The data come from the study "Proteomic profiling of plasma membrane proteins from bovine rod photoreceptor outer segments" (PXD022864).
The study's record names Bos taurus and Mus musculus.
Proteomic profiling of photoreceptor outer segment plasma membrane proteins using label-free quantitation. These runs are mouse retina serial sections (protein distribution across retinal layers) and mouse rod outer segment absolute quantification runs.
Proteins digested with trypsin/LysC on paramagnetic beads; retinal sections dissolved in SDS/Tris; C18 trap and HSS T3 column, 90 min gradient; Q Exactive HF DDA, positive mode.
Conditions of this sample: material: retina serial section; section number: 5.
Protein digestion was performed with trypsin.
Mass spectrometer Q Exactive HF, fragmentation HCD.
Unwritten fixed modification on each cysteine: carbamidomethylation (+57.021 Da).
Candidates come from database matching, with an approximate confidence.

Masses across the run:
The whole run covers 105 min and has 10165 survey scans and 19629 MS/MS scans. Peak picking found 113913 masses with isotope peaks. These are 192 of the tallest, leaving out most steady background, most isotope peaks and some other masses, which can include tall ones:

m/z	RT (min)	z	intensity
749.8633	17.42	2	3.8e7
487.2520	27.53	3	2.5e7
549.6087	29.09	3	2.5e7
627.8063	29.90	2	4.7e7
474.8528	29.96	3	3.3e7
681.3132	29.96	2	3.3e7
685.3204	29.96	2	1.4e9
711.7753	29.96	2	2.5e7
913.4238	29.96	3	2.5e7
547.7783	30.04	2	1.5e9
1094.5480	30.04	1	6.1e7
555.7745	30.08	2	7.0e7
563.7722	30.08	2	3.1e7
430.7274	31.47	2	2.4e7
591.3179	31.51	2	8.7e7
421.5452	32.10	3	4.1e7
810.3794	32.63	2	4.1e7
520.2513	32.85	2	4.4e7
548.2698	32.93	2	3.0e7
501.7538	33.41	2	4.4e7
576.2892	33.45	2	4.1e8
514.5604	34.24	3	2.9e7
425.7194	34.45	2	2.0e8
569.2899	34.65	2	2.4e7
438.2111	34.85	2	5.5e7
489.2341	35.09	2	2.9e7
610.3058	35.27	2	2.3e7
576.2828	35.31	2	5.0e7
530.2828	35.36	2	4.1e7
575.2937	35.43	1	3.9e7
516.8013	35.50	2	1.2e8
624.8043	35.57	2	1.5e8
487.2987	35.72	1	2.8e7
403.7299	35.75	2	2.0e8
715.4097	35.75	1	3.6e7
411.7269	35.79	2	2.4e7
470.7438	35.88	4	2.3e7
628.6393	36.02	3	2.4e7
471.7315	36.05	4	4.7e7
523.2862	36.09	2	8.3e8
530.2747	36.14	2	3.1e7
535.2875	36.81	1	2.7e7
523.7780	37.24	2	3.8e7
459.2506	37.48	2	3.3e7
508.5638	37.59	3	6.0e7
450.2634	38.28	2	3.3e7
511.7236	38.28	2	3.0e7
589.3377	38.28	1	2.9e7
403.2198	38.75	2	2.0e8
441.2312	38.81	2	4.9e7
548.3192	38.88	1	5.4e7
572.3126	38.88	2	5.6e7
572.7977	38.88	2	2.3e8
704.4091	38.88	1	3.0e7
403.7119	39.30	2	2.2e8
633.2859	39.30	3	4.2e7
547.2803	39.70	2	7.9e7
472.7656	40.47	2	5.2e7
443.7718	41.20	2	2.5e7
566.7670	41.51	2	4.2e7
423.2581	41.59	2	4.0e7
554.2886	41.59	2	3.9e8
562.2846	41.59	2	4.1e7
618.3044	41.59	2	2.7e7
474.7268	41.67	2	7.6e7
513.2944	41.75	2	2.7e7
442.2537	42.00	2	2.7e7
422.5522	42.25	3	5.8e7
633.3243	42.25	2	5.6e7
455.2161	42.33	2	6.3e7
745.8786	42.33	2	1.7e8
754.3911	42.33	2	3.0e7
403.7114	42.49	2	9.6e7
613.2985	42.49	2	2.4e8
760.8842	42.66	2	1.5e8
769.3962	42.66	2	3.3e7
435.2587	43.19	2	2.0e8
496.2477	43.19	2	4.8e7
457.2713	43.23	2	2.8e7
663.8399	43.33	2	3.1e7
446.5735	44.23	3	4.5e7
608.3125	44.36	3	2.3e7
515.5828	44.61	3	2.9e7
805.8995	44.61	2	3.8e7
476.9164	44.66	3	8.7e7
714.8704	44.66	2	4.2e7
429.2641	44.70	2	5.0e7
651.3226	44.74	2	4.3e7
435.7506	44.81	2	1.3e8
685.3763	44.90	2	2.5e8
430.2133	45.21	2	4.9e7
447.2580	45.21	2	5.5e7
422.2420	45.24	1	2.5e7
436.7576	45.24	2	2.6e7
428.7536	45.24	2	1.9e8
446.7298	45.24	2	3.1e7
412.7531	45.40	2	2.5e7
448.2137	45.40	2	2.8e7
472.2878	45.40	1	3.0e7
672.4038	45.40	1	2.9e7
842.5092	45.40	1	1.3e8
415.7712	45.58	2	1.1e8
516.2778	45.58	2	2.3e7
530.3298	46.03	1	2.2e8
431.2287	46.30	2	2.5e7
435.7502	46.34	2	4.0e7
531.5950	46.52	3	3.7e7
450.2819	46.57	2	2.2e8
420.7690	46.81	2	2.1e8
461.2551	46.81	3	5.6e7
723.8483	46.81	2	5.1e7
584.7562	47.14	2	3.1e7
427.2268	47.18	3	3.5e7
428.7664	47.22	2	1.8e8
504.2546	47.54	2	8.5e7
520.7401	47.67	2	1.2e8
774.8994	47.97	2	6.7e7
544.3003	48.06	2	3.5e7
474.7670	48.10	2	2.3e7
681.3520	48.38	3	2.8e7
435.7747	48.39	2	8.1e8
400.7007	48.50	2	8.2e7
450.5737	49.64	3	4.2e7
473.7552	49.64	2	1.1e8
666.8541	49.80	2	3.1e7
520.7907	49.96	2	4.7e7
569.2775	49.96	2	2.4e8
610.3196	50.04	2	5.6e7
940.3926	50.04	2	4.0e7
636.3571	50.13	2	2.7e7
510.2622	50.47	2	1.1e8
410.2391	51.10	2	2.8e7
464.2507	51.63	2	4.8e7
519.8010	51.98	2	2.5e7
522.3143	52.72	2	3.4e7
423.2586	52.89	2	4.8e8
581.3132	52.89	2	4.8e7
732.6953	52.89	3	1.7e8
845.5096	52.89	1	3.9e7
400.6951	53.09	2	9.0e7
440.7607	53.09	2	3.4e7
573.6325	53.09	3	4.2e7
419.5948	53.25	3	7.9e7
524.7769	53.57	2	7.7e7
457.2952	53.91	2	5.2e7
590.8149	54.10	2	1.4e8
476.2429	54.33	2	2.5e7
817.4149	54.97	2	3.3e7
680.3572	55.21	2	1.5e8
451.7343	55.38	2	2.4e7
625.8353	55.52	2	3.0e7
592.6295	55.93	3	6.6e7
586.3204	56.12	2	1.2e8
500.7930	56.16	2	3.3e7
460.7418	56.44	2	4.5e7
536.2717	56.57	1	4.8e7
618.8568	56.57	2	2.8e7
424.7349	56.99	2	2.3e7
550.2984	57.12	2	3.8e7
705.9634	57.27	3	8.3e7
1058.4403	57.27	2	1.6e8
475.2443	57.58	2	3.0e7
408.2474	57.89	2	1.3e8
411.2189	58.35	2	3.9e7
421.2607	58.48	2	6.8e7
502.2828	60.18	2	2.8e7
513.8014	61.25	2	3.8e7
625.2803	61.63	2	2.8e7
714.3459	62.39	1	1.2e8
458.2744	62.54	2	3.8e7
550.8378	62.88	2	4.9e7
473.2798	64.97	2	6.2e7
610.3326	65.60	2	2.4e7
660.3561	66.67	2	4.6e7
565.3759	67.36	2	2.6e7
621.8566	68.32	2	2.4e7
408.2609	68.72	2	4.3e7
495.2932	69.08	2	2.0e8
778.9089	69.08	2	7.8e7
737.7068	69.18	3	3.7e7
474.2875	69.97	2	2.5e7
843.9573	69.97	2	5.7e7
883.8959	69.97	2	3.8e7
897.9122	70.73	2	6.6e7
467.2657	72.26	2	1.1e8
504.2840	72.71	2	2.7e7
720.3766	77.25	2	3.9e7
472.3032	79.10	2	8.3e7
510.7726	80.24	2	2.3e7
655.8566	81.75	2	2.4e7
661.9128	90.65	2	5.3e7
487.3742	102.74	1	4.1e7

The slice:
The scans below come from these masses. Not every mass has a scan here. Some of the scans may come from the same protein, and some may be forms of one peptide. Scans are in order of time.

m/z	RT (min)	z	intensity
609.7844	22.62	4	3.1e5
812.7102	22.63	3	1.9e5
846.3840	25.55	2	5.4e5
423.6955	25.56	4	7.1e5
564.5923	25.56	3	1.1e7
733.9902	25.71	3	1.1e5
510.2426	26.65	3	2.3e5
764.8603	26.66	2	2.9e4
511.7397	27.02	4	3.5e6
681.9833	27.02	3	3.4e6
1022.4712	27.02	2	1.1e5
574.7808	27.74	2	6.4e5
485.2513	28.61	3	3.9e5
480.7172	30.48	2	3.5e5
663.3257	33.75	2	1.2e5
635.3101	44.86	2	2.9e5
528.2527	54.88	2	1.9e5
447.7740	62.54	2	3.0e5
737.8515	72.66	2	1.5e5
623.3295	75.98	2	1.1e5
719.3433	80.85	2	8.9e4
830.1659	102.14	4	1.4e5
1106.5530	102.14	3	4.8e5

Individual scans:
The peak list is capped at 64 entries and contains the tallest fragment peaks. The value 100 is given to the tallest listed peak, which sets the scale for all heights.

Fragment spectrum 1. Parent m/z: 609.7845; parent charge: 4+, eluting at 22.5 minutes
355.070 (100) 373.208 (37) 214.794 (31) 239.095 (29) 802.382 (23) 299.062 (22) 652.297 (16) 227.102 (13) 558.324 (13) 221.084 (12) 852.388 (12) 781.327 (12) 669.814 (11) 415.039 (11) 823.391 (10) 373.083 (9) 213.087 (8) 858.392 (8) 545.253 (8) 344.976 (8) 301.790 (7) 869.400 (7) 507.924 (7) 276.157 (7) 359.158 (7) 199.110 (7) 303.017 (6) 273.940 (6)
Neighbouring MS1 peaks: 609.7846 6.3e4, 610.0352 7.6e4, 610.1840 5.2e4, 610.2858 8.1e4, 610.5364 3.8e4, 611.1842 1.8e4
Peak identities: 373.208 is y3, 802.382 is y7, 652.297 is b6, 558.324 is y5, 852.388 is b8, 781.327 is b7, 276.157 is y2
Top candidate: [Gln->pyro-Glu]-QGKPEEEAKPDEQGQDEGKPEK
Confidence: probable, 90%
Could also be: none close

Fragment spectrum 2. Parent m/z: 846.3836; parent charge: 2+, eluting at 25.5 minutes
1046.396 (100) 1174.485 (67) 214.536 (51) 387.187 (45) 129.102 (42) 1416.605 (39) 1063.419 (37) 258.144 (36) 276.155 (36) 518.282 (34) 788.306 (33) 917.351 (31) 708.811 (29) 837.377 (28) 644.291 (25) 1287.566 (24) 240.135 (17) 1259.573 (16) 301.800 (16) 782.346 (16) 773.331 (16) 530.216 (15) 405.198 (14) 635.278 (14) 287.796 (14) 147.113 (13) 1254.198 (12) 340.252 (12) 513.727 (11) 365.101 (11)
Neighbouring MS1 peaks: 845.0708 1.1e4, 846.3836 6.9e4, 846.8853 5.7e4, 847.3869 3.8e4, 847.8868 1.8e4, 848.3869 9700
Peak identities: 1046.396 is b8, 1174.485 is b9, 387.187 is y3-H2O, 129.102 is y1-H2O, 1416.605 is b11, 258.144 is y2-H2O, 276.155 is y2, 518.282 is y4, 788.306 is b6, 917.351 is b7, 708.811 is b11++, 837.377 is precursor-H2O++, 644.291 is b10++, 1287.566 is b10, 1259.573 is a10, 773.331 is b12++, 530.216 is b4, 405.198 is y3, 635.278 is b10-H2O++, 147.113 is y1
Top candidate: RDEEEEEEKLEEK
Confidence: secure, 99%
Could also be: none close

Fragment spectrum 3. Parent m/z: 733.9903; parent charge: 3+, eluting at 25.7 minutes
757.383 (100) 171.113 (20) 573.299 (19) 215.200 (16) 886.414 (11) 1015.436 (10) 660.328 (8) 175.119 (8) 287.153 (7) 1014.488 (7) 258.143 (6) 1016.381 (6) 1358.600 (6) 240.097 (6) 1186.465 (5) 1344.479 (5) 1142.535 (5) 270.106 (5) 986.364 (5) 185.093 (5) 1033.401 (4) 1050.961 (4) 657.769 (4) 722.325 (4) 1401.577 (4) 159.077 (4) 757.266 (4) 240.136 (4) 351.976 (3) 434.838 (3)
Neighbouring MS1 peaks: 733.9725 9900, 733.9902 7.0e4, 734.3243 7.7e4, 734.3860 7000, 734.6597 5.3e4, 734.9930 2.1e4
Peak identities: 757.383 is y7, 171.113 is b2, 573.299 is y5, 886.414 is y8, 1015.436 is y18++, 660.328 is y6, 175.119 is y1, 287.153 is y5++, 1014.488 is y9, 258.143 is b3, 1358.600 is y12, 1186.465 is b11, 1142.535 is y10, 185.093 is int(PS), 1050.961 is y19++, 657.769 is b12++, 159.077 is int(AS), 240.136 is b3-H2O
Top candidate: VASAESCHSEQQEPSPTAER
Confidence: secure, 99%
Could also be: none close

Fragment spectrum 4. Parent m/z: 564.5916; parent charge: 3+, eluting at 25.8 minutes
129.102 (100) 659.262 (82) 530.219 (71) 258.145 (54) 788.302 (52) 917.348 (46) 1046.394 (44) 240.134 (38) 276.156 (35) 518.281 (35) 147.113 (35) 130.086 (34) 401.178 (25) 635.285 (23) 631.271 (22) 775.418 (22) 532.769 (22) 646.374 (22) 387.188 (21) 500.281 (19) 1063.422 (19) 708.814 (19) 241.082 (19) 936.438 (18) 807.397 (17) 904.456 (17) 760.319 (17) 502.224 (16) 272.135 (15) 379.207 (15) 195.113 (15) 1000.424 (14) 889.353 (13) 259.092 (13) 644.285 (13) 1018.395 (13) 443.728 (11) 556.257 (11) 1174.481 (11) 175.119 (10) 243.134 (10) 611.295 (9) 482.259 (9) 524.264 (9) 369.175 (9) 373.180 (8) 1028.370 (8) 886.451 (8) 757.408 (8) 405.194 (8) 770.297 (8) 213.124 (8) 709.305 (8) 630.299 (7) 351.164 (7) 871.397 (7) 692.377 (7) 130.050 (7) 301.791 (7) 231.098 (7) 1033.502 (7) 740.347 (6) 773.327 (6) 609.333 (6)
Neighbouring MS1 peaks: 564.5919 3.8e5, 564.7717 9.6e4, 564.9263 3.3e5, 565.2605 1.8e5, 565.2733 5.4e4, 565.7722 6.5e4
The same neutral mass as scan 2, at another charge and at about the same time. The peaks in common include scan 2's b9, b10++, b11++, b12++, y1, y2, y3 and y4.
Peak identities: 129.102 is y1-H2O, 659.262 is b5, 530.219 is b4, 258.145 is y2-H2O, 788.302 is b6, 917.348 is b7, 1046.394 is b8, 276.156 is y2, 518.281 is y4, 147.113 is y1, 130.086 is y1-NH3, 401.178 is b3, 635.285 is b10-H2O++, 631.271 is a5, 775.418 is y6, 646.374 is y5, 387.188 is y3-H2O, 708.814 is b11++, 241.082 is int(EE-H2O), 904.456 is y7, 502.224 is a4, 272.135 is b2, 379.207 is y6-H2O++, 889.353 is a7, 259.092 is int(EE), 644.285 is b10++, 1018.395 is a8, 443.728 is y7-H2O++, 1174.481 is b9, 243.134 is int(LE), 373.180 is a3, 1028.370 is b8-H2O, 886.451 is y7-H2O, 757.408 is y6-H2O, 405.194 is y3, 770.297 is b6-H2O, 231.098 is int(EE-CO), 1033.502 is y8, 773.327 is b12++
Top candidate: RDEEEEEEKLEEK
Confidence: secure, 99%
Could also be: none close

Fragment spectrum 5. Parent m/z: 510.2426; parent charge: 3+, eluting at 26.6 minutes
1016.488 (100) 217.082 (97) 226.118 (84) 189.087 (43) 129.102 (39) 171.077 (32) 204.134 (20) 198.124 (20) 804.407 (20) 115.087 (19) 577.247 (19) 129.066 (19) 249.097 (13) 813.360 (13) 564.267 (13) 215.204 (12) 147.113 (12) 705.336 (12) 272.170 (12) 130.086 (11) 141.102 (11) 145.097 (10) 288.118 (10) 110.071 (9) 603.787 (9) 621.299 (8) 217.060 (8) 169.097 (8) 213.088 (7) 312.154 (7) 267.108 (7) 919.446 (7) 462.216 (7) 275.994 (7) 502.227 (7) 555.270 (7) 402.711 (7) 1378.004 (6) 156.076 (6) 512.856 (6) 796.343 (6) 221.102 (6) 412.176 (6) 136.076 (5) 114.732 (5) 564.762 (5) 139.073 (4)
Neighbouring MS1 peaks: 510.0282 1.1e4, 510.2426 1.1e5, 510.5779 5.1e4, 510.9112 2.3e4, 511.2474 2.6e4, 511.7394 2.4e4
Peak identities: 1016.488 is y9, 217.082 is b2, 226.118 is int(PQ), 189.087 is a2, 129.102 is y1-H2O, 204.134 is y2, 198.124 is int(PQ-CO), 804.407 is y7, 577.247 is y5, 564.267 is y10-NH3++, 147.113 is y1, 705.336 is y6, 130.086 is y1-NH3, 141.102 is int(AP-CO), 288.118 is b3, 621.299 is y11++, 169.097 is int(AP), 213.088 is int(PD), 312.154 is int(PDV), 919.446 is y8, 462.216 is y4, 402.711 is y7++
Top candidate: TDAPQPDVKDEEGK
Confidence: secure, 99%
Could also be: none close

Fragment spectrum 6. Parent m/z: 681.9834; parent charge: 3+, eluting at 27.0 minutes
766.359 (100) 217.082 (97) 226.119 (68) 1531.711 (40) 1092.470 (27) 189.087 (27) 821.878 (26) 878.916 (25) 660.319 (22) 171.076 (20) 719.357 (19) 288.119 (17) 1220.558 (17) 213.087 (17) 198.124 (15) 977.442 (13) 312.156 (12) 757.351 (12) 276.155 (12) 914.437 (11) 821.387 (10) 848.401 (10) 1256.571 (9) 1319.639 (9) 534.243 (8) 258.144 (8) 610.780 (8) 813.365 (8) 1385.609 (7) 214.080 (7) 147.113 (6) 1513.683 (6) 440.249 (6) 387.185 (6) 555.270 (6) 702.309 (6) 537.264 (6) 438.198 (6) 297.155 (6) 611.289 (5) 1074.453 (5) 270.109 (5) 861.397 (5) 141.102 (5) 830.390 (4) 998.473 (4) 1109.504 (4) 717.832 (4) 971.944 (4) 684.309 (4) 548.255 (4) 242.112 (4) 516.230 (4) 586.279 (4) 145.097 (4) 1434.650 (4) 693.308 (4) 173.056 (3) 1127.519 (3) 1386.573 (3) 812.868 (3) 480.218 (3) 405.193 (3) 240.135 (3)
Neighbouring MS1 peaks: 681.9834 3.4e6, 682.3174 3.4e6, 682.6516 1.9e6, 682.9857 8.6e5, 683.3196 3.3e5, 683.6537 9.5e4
Compared with scan 5, this peptide measures about 515.22 Da heavier. Recurring here: that scan's b2, b3 and y1. Shifted by that mass: scan 5's y2 to 719.357 (y6 here), y4 to 977.442 (y8 here), y5 to 1092.470 (y9 here), y6 to 1220.558 (y10 here), y7 to 1319.639 (y11 here).
Peak identities: 766.359 is y13++, 217.082 is b2, 226.119 is int(PQ), 1531.711 is y13, 1092.470 is y9, 189.087 is a2, 821.878 is y14-NH3++, 878.916 is y15++, 660.319 is y11++, 719.357 is y6, 288.119 is b3, 1220.558 is y10, 213.087 is int(PD), 198.124 is int(PQ-CO), 977.442 is y8, 312.156 is int(PDV), 757.351 is y13-H2O++, 276.155 is y2, 914.437 is y16++, 821.387 is y14-H2O++, 848.401 is y7, 1319.639 is y11, 534.243 is y4, 258.144 is y2-H2O, 610.780 is y10++, 147.113 is y1, 440.249 is int(PDVK), 387.185 is y3-H2O, 537.264 is int(PQPDV), 438.198 is int(PQPD), 297.155 is int(APQ), 1074.453 is y9-H2O, 270.109 is b3-H2O, 830.390 is y14++, 717.832 is y12++, 971.944 is y17++, 516.230 is y4-H2O, 586.279 is y15+++, 1434.650 is y12, 480.218 is y8-H2O++, 405.193 is y3
Top candidate: TDAPQPDVKDEEGKEEEK
Confidence: secure, 99%
Could also be: none close

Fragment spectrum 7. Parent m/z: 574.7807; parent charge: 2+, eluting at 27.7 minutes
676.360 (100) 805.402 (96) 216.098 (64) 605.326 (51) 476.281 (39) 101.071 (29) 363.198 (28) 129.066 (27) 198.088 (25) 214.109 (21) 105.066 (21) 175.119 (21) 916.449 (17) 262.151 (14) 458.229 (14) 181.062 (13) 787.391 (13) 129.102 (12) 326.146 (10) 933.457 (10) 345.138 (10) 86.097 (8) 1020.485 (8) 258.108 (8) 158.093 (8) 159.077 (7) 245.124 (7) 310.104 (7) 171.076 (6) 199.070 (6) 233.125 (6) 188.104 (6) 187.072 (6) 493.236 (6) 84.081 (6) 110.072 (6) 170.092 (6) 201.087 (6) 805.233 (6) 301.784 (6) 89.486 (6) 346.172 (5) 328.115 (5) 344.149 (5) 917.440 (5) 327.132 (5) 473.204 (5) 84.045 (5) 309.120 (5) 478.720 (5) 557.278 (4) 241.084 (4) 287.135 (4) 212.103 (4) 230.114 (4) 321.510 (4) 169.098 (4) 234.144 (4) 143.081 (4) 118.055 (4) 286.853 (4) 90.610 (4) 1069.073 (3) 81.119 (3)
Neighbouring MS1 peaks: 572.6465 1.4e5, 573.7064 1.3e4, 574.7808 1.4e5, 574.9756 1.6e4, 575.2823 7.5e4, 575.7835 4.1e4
Peak identities: 676.360 is y6, 805.402 is y7, 216.098 is b3, 605.326 is y5, 476.281 is y4, 101.071 is a2, 363.198 is y3, 129.066 is b2, 198.088 is b3-H2O, 175.119 is y1, 916.449 is y8-NH3, 262.151 is y2, 458.229 is y8-H2O++, 787.391 is y7-H2O, 326.146 is b4-H2O, 933.457 is y8, 345.138 is int(SQE), 86.097 is immonium L/I, 1020.485 is y9, 258.108 is int(QE), 158.093 is y1-NH3, 159.077 is int(AS), 245.124 is y2-NH3, 188.104 is a3, 201.087 is int(EA), 346.172 is y3-NH3, 327.132 is b4-NH3, 473.204 is b5, 84.045 is immonium E-H2O, 287.135 is int(ASQ), 230.114 is int(QE-CO)
Top candidate: GASQEAELTSR
Confidence: secure, 99%
Could also be: none close

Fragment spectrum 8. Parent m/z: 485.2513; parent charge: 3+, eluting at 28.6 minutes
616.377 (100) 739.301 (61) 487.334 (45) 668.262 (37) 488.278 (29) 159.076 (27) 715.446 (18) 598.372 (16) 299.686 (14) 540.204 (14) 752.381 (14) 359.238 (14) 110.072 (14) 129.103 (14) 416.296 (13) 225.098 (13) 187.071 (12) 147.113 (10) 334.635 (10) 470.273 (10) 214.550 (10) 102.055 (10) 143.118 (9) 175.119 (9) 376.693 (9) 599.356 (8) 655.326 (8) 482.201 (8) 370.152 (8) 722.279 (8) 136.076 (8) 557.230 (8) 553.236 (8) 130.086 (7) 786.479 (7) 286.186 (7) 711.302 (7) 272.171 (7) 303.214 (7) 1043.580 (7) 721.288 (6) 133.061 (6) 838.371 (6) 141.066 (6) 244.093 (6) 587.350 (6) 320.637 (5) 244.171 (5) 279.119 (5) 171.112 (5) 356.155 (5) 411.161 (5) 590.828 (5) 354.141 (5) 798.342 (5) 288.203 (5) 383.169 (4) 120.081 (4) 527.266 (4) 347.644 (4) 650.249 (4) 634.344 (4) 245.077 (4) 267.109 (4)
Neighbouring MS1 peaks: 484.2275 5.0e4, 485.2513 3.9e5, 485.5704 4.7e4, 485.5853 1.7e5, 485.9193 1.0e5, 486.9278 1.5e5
Peak identities: 616.377 is y5, 739.301 is b7, 487.334 is y4, 668.262 is b6, 159.076 is a2, 715.446 is y6, 598.372 is y5-H2O, 299.686 is y5-H2O++, 540.204 is b5, 110.072 is immonium H, 129.103 is y1-H2O, 416.296 is y3, 225.098 is int(SH), 187.071 is b2, 147.113 is y1, 334.635 is b6++, 470.273 is int(EAIR), 102.055 is immonium E, 143.118 is int(AV-CO), 599.356 is y5-NH3, 482.201 is int(SHEQ), 370.152 is b7++, 722.279 is b7-NH3, 130.086 is y1-NH3, 786.479 is y7, 286.186 is y2-NH3, 711.302 is a7, 303.214 is y2, 1043.580 is y9, 721.288 is b7-H2O, 838.371 is b8, 244.171 is y4++, 171.112 is int(AV), 411.161 is b4, 590.828 is y10++, 354.141 is int(SHE), 383.169 is a4, 650.249 is b6-H2O, 634.344 is y11++, 267.109 is int(HE)
Top candidate: DASHEQAVEAIRK
Confidence: secure, 99%
Could also be: none close

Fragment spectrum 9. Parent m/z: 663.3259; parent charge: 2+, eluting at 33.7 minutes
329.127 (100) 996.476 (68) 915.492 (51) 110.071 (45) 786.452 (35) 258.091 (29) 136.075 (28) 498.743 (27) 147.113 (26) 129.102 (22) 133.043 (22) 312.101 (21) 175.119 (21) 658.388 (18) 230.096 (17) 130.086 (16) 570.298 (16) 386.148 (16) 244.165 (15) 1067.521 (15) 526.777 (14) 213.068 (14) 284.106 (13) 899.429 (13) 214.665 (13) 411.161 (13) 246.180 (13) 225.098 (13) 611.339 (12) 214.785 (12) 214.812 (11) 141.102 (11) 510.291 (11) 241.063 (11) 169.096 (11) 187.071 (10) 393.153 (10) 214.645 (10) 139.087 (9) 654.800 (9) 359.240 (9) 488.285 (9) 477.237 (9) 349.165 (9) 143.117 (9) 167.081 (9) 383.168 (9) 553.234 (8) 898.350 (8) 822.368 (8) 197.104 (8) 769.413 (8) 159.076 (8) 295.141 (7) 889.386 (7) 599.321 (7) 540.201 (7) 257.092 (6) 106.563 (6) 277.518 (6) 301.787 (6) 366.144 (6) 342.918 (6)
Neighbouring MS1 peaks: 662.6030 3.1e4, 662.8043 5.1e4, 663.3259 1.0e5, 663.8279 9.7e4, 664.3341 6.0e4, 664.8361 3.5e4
Against scan 8, the neutral mass is about 128.09 Da lighter. Shared peaks include scan 8's b2, b4 and b5. Moved by the same mass: that scan's y2 to 175.119 (y1 here), y4 to 359.240 (y3 here), y5 to 488.285 (y4 here), y7 to 658.388 (y6 here), y9 to 915.492 (y8 here).
Peak identities: 915.492 is y8, 110.071 is immonium H, 786.452 is y7, 175.119 is y1, 658.388 is y6, 570.298 is y10++, 526.777 is y9++, 411.161 is b4, 187.071 is b2, 393.153 is b4-H2O, 359.240 is y3, 488.285 is y4, 383.168 is a4, 769.413 is y7-NH3, 159.076 is a2, 540.201 is b5
Top candidate: DASHEQAVEAIR
Confidence: secure, 99%
Could also be: none close

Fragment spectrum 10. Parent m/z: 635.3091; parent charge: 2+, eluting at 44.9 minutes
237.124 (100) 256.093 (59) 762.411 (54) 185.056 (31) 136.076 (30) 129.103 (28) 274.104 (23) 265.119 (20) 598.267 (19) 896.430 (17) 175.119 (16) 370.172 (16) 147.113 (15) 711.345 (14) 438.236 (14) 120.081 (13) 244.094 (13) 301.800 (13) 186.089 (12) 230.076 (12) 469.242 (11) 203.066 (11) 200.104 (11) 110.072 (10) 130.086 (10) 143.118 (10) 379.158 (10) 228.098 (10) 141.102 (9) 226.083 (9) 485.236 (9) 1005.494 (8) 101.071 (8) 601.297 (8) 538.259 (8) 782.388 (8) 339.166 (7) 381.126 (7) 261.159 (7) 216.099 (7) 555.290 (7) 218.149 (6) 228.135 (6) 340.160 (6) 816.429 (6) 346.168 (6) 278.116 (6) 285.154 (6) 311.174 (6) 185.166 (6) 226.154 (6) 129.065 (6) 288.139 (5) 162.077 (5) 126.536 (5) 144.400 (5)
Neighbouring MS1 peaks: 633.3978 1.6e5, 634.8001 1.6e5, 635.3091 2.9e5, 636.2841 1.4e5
Peak identities: 237.124 is a2, 762.411 is y7, 136.076 is immonium Y, 129.103 is y1-H2O, 265.119 is b2, 370.172 is int(PGSQ), 147.113 is y1, 120.081 is immonium F, 469.242 is int(PGSQV), 130.086 is y1-NH3, 379.158 is b3, 1005.494 is y9, 101.071 is immonium Q
Top candidate: TYNEPGSQVFK
Confidence: uncertain, 60%
Could also be: something else [uncertain, 40%]

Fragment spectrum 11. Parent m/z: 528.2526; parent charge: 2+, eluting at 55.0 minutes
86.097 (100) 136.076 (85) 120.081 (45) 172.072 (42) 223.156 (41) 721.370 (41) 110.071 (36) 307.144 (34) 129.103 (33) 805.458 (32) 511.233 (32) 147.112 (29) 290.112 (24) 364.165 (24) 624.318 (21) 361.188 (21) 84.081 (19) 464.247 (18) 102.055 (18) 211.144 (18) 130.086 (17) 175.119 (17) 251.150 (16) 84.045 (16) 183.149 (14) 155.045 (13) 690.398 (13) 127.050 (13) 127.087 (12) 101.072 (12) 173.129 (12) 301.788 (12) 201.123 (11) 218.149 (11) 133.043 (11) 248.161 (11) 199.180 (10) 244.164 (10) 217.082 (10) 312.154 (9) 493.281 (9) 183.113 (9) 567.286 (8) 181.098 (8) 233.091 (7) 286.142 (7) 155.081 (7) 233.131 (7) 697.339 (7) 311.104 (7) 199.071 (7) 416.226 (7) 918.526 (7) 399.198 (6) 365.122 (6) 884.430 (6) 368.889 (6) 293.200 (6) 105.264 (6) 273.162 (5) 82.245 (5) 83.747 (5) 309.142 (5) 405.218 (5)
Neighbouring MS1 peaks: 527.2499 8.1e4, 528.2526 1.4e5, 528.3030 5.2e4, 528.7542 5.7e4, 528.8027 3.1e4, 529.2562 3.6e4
Peak identities: 86.097 is immonium L/I, 136.076 is immonium Y, 120.081 is immonium F, 172.072 is b2, 721.370 is y6, 307.144 is y2, 129.103 is y1-H2O, 511.233 is y4, 147.112 is y1, 364.165 is y3, 624.318 is y5, 361.188 is y6++, 84.081 is immonium K-NH3, 211.144 is int(PL), 130.086 is y1-NH3, 183.149 is int(PL-CO), 155.045 is b2-NH3, 133.043 is immonium C(cam), 884.430 is y7
Top candidate: GNYPLFGCK
Confidence: secure, 99%
Could also be: none close

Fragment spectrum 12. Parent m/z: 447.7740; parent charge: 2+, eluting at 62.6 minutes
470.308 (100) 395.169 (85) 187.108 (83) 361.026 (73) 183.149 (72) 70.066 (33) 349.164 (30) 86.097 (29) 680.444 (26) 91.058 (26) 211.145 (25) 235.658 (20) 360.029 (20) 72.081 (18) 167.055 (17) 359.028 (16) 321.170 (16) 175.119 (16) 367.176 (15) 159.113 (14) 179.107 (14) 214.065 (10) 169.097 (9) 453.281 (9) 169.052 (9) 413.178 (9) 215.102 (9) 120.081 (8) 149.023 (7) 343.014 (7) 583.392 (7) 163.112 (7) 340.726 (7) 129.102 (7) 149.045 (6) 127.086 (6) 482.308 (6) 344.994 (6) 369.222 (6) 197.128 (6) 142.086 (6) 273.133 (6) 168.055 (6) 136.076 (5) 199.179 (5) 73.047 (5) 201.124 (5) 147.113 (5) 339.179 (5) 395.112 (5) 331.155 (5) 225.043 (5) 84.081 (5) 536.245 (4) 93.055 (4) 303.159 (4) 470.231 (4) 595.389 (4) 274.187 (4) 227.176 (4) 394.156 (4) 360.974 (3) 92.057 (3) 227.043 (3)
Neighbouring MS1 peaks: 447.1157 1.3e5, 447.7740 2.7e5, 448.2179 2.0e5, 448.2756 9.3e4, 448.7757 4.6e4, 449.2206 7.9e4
Peak identities: 470.308 is y4, 187.108 is a2, 70.066 is immonium P, 86.097 is immonium L/I, 680.444 is y6, 235.658 is y4++, 72.081 is immonium V, 175.119 is y1, 453.281 is y4-NH3, 215.102 is b2, 583.392 is y5, 340.726 is y6++, 274.187 is y2
Top candidate: DVPLPVVR
Confidence: secure, 98%
Could also be: none close

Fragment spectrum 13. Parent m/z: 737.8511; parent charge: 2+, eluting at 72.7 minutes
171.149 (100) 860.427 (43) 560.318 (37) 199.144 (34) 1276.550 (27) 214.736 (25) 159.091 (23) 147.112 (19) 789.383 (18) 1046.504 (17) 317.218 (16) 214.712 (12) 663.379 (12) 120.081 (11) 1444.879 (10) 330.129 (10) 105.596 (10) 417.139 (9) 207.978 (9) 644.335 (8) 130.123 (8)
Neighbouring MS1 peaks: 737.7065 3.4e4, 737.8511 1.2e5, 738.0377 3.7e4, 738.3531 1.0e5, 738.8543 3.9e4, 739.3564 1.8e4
Peak identities: 171.149 is a2, 860.427 is y8, 560.318 is y5, 199.144 is b2, 1276.550 is y11, 159.091 is immonium W, 147.112 is y1, 789.383 is y7, 1046.504 is y9, 317.218 is y3, 330.129 is int(VDD), 417.139 is int(DDW)
Top candidate: VVDDWANDGWGLK
Confidence: secure, 99%
Could also be: none close

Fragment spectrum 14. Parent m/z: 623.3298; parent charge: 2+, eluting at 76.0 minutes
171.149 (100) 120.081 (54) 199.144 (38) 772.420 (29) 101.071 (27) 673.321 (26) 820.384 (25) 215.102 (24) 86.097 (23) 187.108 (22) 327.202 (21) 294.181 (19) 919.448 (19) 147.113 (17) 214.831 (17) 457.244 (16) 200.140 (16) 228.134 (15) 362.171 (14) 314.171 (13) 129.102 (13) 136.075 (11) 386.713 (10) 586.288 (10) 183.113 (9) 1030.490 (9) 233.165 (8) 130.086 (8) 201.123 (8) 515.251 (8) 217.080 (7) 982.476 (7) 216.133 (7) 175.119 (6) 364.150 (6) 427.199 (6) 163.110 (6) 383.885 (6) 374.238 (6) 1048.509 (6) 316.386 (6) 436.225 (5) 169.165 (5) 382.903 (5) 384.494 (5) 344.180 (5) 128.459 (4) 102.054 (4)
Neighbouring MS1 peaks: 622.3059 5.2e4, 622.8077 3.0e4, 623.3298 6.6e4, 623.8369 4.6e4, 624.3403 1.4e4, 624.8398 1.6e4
Peak identities: 171.149 is a2, 120.081 is immonium F, 199.144 is b2, 101.071 is immonium Q, 673.321 is y5, 820.384 is y6, 327.202 is b3, 294.181 is y2, 919.448 is y7, 147.113 is y1, 457.244 is y3, 200.140 is int(VQ-CO), 228.134 is int(VQ), 129.102 is y1-H2O, 136.075 is immonium Y, 586.288 is y4, 1030.490 is y8-NH3, 130.086 is y1-NH3, 515.251 is y8-H2O++, 217.080 is int(SE), 364.150 is int(FSE), 102.054 is immonium E
Top candidate: VVQVFSEYFK
Confidence: secure, 99%
Could also be: none close

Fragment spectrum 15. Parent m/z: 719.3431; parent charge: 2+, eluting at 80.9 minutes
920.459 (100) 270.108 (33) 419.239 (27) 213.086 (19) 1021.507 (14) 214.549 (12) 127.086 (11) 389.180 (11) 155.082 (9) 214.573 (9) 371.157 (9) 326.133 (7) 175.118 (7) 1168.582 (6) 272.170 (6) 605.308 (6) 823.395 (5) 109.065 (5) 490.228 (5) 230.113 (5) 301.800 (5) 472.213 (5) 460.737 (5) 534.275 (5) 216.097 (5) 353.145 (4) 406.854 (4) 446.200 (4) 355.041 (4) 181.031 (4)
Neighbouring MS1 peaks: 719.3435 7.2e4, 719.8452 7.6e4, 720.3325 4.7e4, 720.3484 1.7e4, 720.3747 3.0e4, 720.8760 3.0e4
Peak identities: 920.459 is y8, 270.108 is b3, 419.239 is y3, 213.086 is int(PD), 1021.507 is y9, 127.086 is a2, 155.082 is b2, 175.118 is y1, 1168.582 is y10, 272.170 is y2, 605.308 is y5, 823.395 is y7, 460.737 is y8++, 534.275 is y4
Top candidate: GPDFTPAFADFPR
Confidence: secure, 99%
Could also be: none close

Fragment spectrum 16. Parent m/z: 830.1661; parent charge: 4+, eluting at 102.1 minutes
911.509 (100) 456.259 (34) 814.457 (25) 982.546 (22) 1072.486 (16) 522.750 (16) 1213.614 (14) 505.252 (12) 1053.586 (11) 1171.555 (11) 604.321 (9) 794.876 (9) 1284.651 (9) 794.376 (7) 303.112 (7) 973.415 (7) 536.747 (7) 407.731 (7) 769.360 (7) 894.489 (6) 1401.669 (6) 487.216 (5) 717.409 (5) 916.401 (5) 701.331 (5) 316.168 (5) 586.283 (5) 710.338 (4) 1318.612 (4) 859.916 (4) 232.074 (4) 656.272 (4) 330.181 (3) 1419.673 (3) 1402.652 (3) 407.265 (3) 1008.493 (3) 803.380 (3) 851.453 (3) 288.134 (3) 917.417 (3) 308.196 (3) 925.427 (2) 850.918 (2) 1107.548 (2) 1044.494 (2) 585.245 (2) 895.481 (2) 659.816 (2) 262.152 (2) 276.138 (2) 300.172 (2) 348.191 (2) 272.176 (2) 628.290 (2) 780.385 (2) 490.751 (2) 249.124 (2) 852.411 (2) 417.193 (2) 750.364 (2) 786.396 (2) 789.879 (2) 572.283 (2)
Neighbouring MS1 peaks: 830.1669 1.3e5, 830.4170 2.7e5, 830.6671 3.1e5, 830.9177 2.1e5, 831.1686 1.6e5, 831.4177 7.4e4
Peak identities: 911.509 is y8, 456.259 is y8++, 814.457 is y7, 982.546 is y9, 1072.486 is b10, 1213.614 is y11, 505.252 is y4, 1053.586 is y10, 1171.555 is b11, 604.321 is y5, 794.876 is b14-NH3++, 1284.651 is y12, 794.376 is b14-H2O++, 303.112 is int(ACA), 973.415 is b9, 536.747 is b10++, 407.731 is y7++, 769.360 is b7, 894.489 is y8-NH3, 1401.669 is b13-H2O, 487.216 is b9++, 717.409 is y6, 916.401 is b8, 701.331 is b13-H2O++, 316.168 is int(IMA), 586.283 is b11++, 710.338 is b13++, 1318.612 is b12, 859.916 is b15++, 232.074 is int(AC), 656.272 is b6, 330.181 is int(VFT-H2O), 1419.673 is b13, 1402.652 is b13-NH3, 407.265 is int(PPLV), 1008.493 is b18-H2O++, 803.380 is b14++, 288.134 is int(TW), 308.196 is int(PPL), 850.918 is b15-H2O++, 1044.494 is a10, 585.245 is b5, 659.816 is b12++, 262.152 is y2, 300.172 is int(WI), 348.191 is int(VFT), 272.176 is int(WI-CO), 249.124 is int(FT)
Top candidate: FGENHAIM[Oxidation]GVVFTWIMALACAAPPLVGWSR
Confidence: secure, 99%
Could also be: none close

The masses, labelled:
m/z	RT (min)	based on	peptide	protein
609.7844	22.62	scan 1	[Gln->pyro-Glu]-QGKPEEEAKPDEQGQDEGKPEK	Tceal3
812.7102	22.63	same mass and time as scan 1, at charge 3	[Gln->pyro-Glu]-QGKPEEEAKPDEQGQDEGKPEK	Tceal3
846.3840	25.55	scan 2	RDEEEEEEKLEEK	Canx
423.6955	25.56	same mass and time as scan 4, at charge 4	RDEEEEEEKLEEK	Canx
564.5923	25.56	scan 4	RDEEEEEEKLEEK	Canx
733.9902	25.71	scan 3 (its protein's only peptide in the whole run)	VASAESCHSEQQEPSPTAER	Aagab (rests on one peptide)
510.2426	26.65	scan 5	TDAPQPDVKDEEGK	Canx
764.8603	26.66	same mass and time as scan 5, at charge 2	TDAPQPDVKDEEGK	Canx
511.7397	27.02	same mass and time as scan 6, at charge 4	TDAPQPDVKDEEGKEEEK	Canx
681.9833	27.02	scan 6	TDAPQPDVKDEEGKEEEK	Canx
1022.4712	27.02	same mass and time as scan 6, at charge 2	TDAPQPDVKDEEGKEEEK	Canx
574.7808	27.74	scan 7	GASQEAELTSR	Mpdz
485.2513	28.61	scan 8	DASHEQAVEAIRK	Mpdz
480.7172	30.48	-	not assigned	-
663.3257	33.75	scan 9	DASHEQAVEAIR	Mpdz
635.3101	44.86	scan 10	TYNEPGSQVFK (uncertain)	Pbrm1, if the peptide is right
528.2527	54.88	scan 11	GNYPLFGCK	Rnmt
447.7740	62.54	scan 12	DVPLPVVR	Pbrm1
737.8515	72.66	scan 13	VVDDWANDGWGLK	Canx
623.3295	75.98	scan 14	VVQVFSEYFK	Ap1m1
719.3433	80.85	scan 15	GPDFTPAFADFPR	Eif4g3
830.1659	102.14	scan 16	FGENHAIM[Oxidation]GVVFTWIMALACAAPPLVGWSR	Rho
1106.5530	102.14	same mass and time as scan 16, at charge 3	FGENHAIM[Oxidation]GVVFTWIMALACAAPPLVGWSR	Rho

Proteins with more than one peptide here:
- Scans 2, 4, 5, 6 and 13: 4 peptides of Calnexin (Canx, P35564). These scans cover residues 447-459, 518-535 and 538-550 of its 591 residues.
- Scans 7, 8 and 9: 3 peptides of Multiple PDZ domain protein (Mpdz, Q8VBX6). These scans cover residues 464-474 and 1206-1218 of its 2055 residues.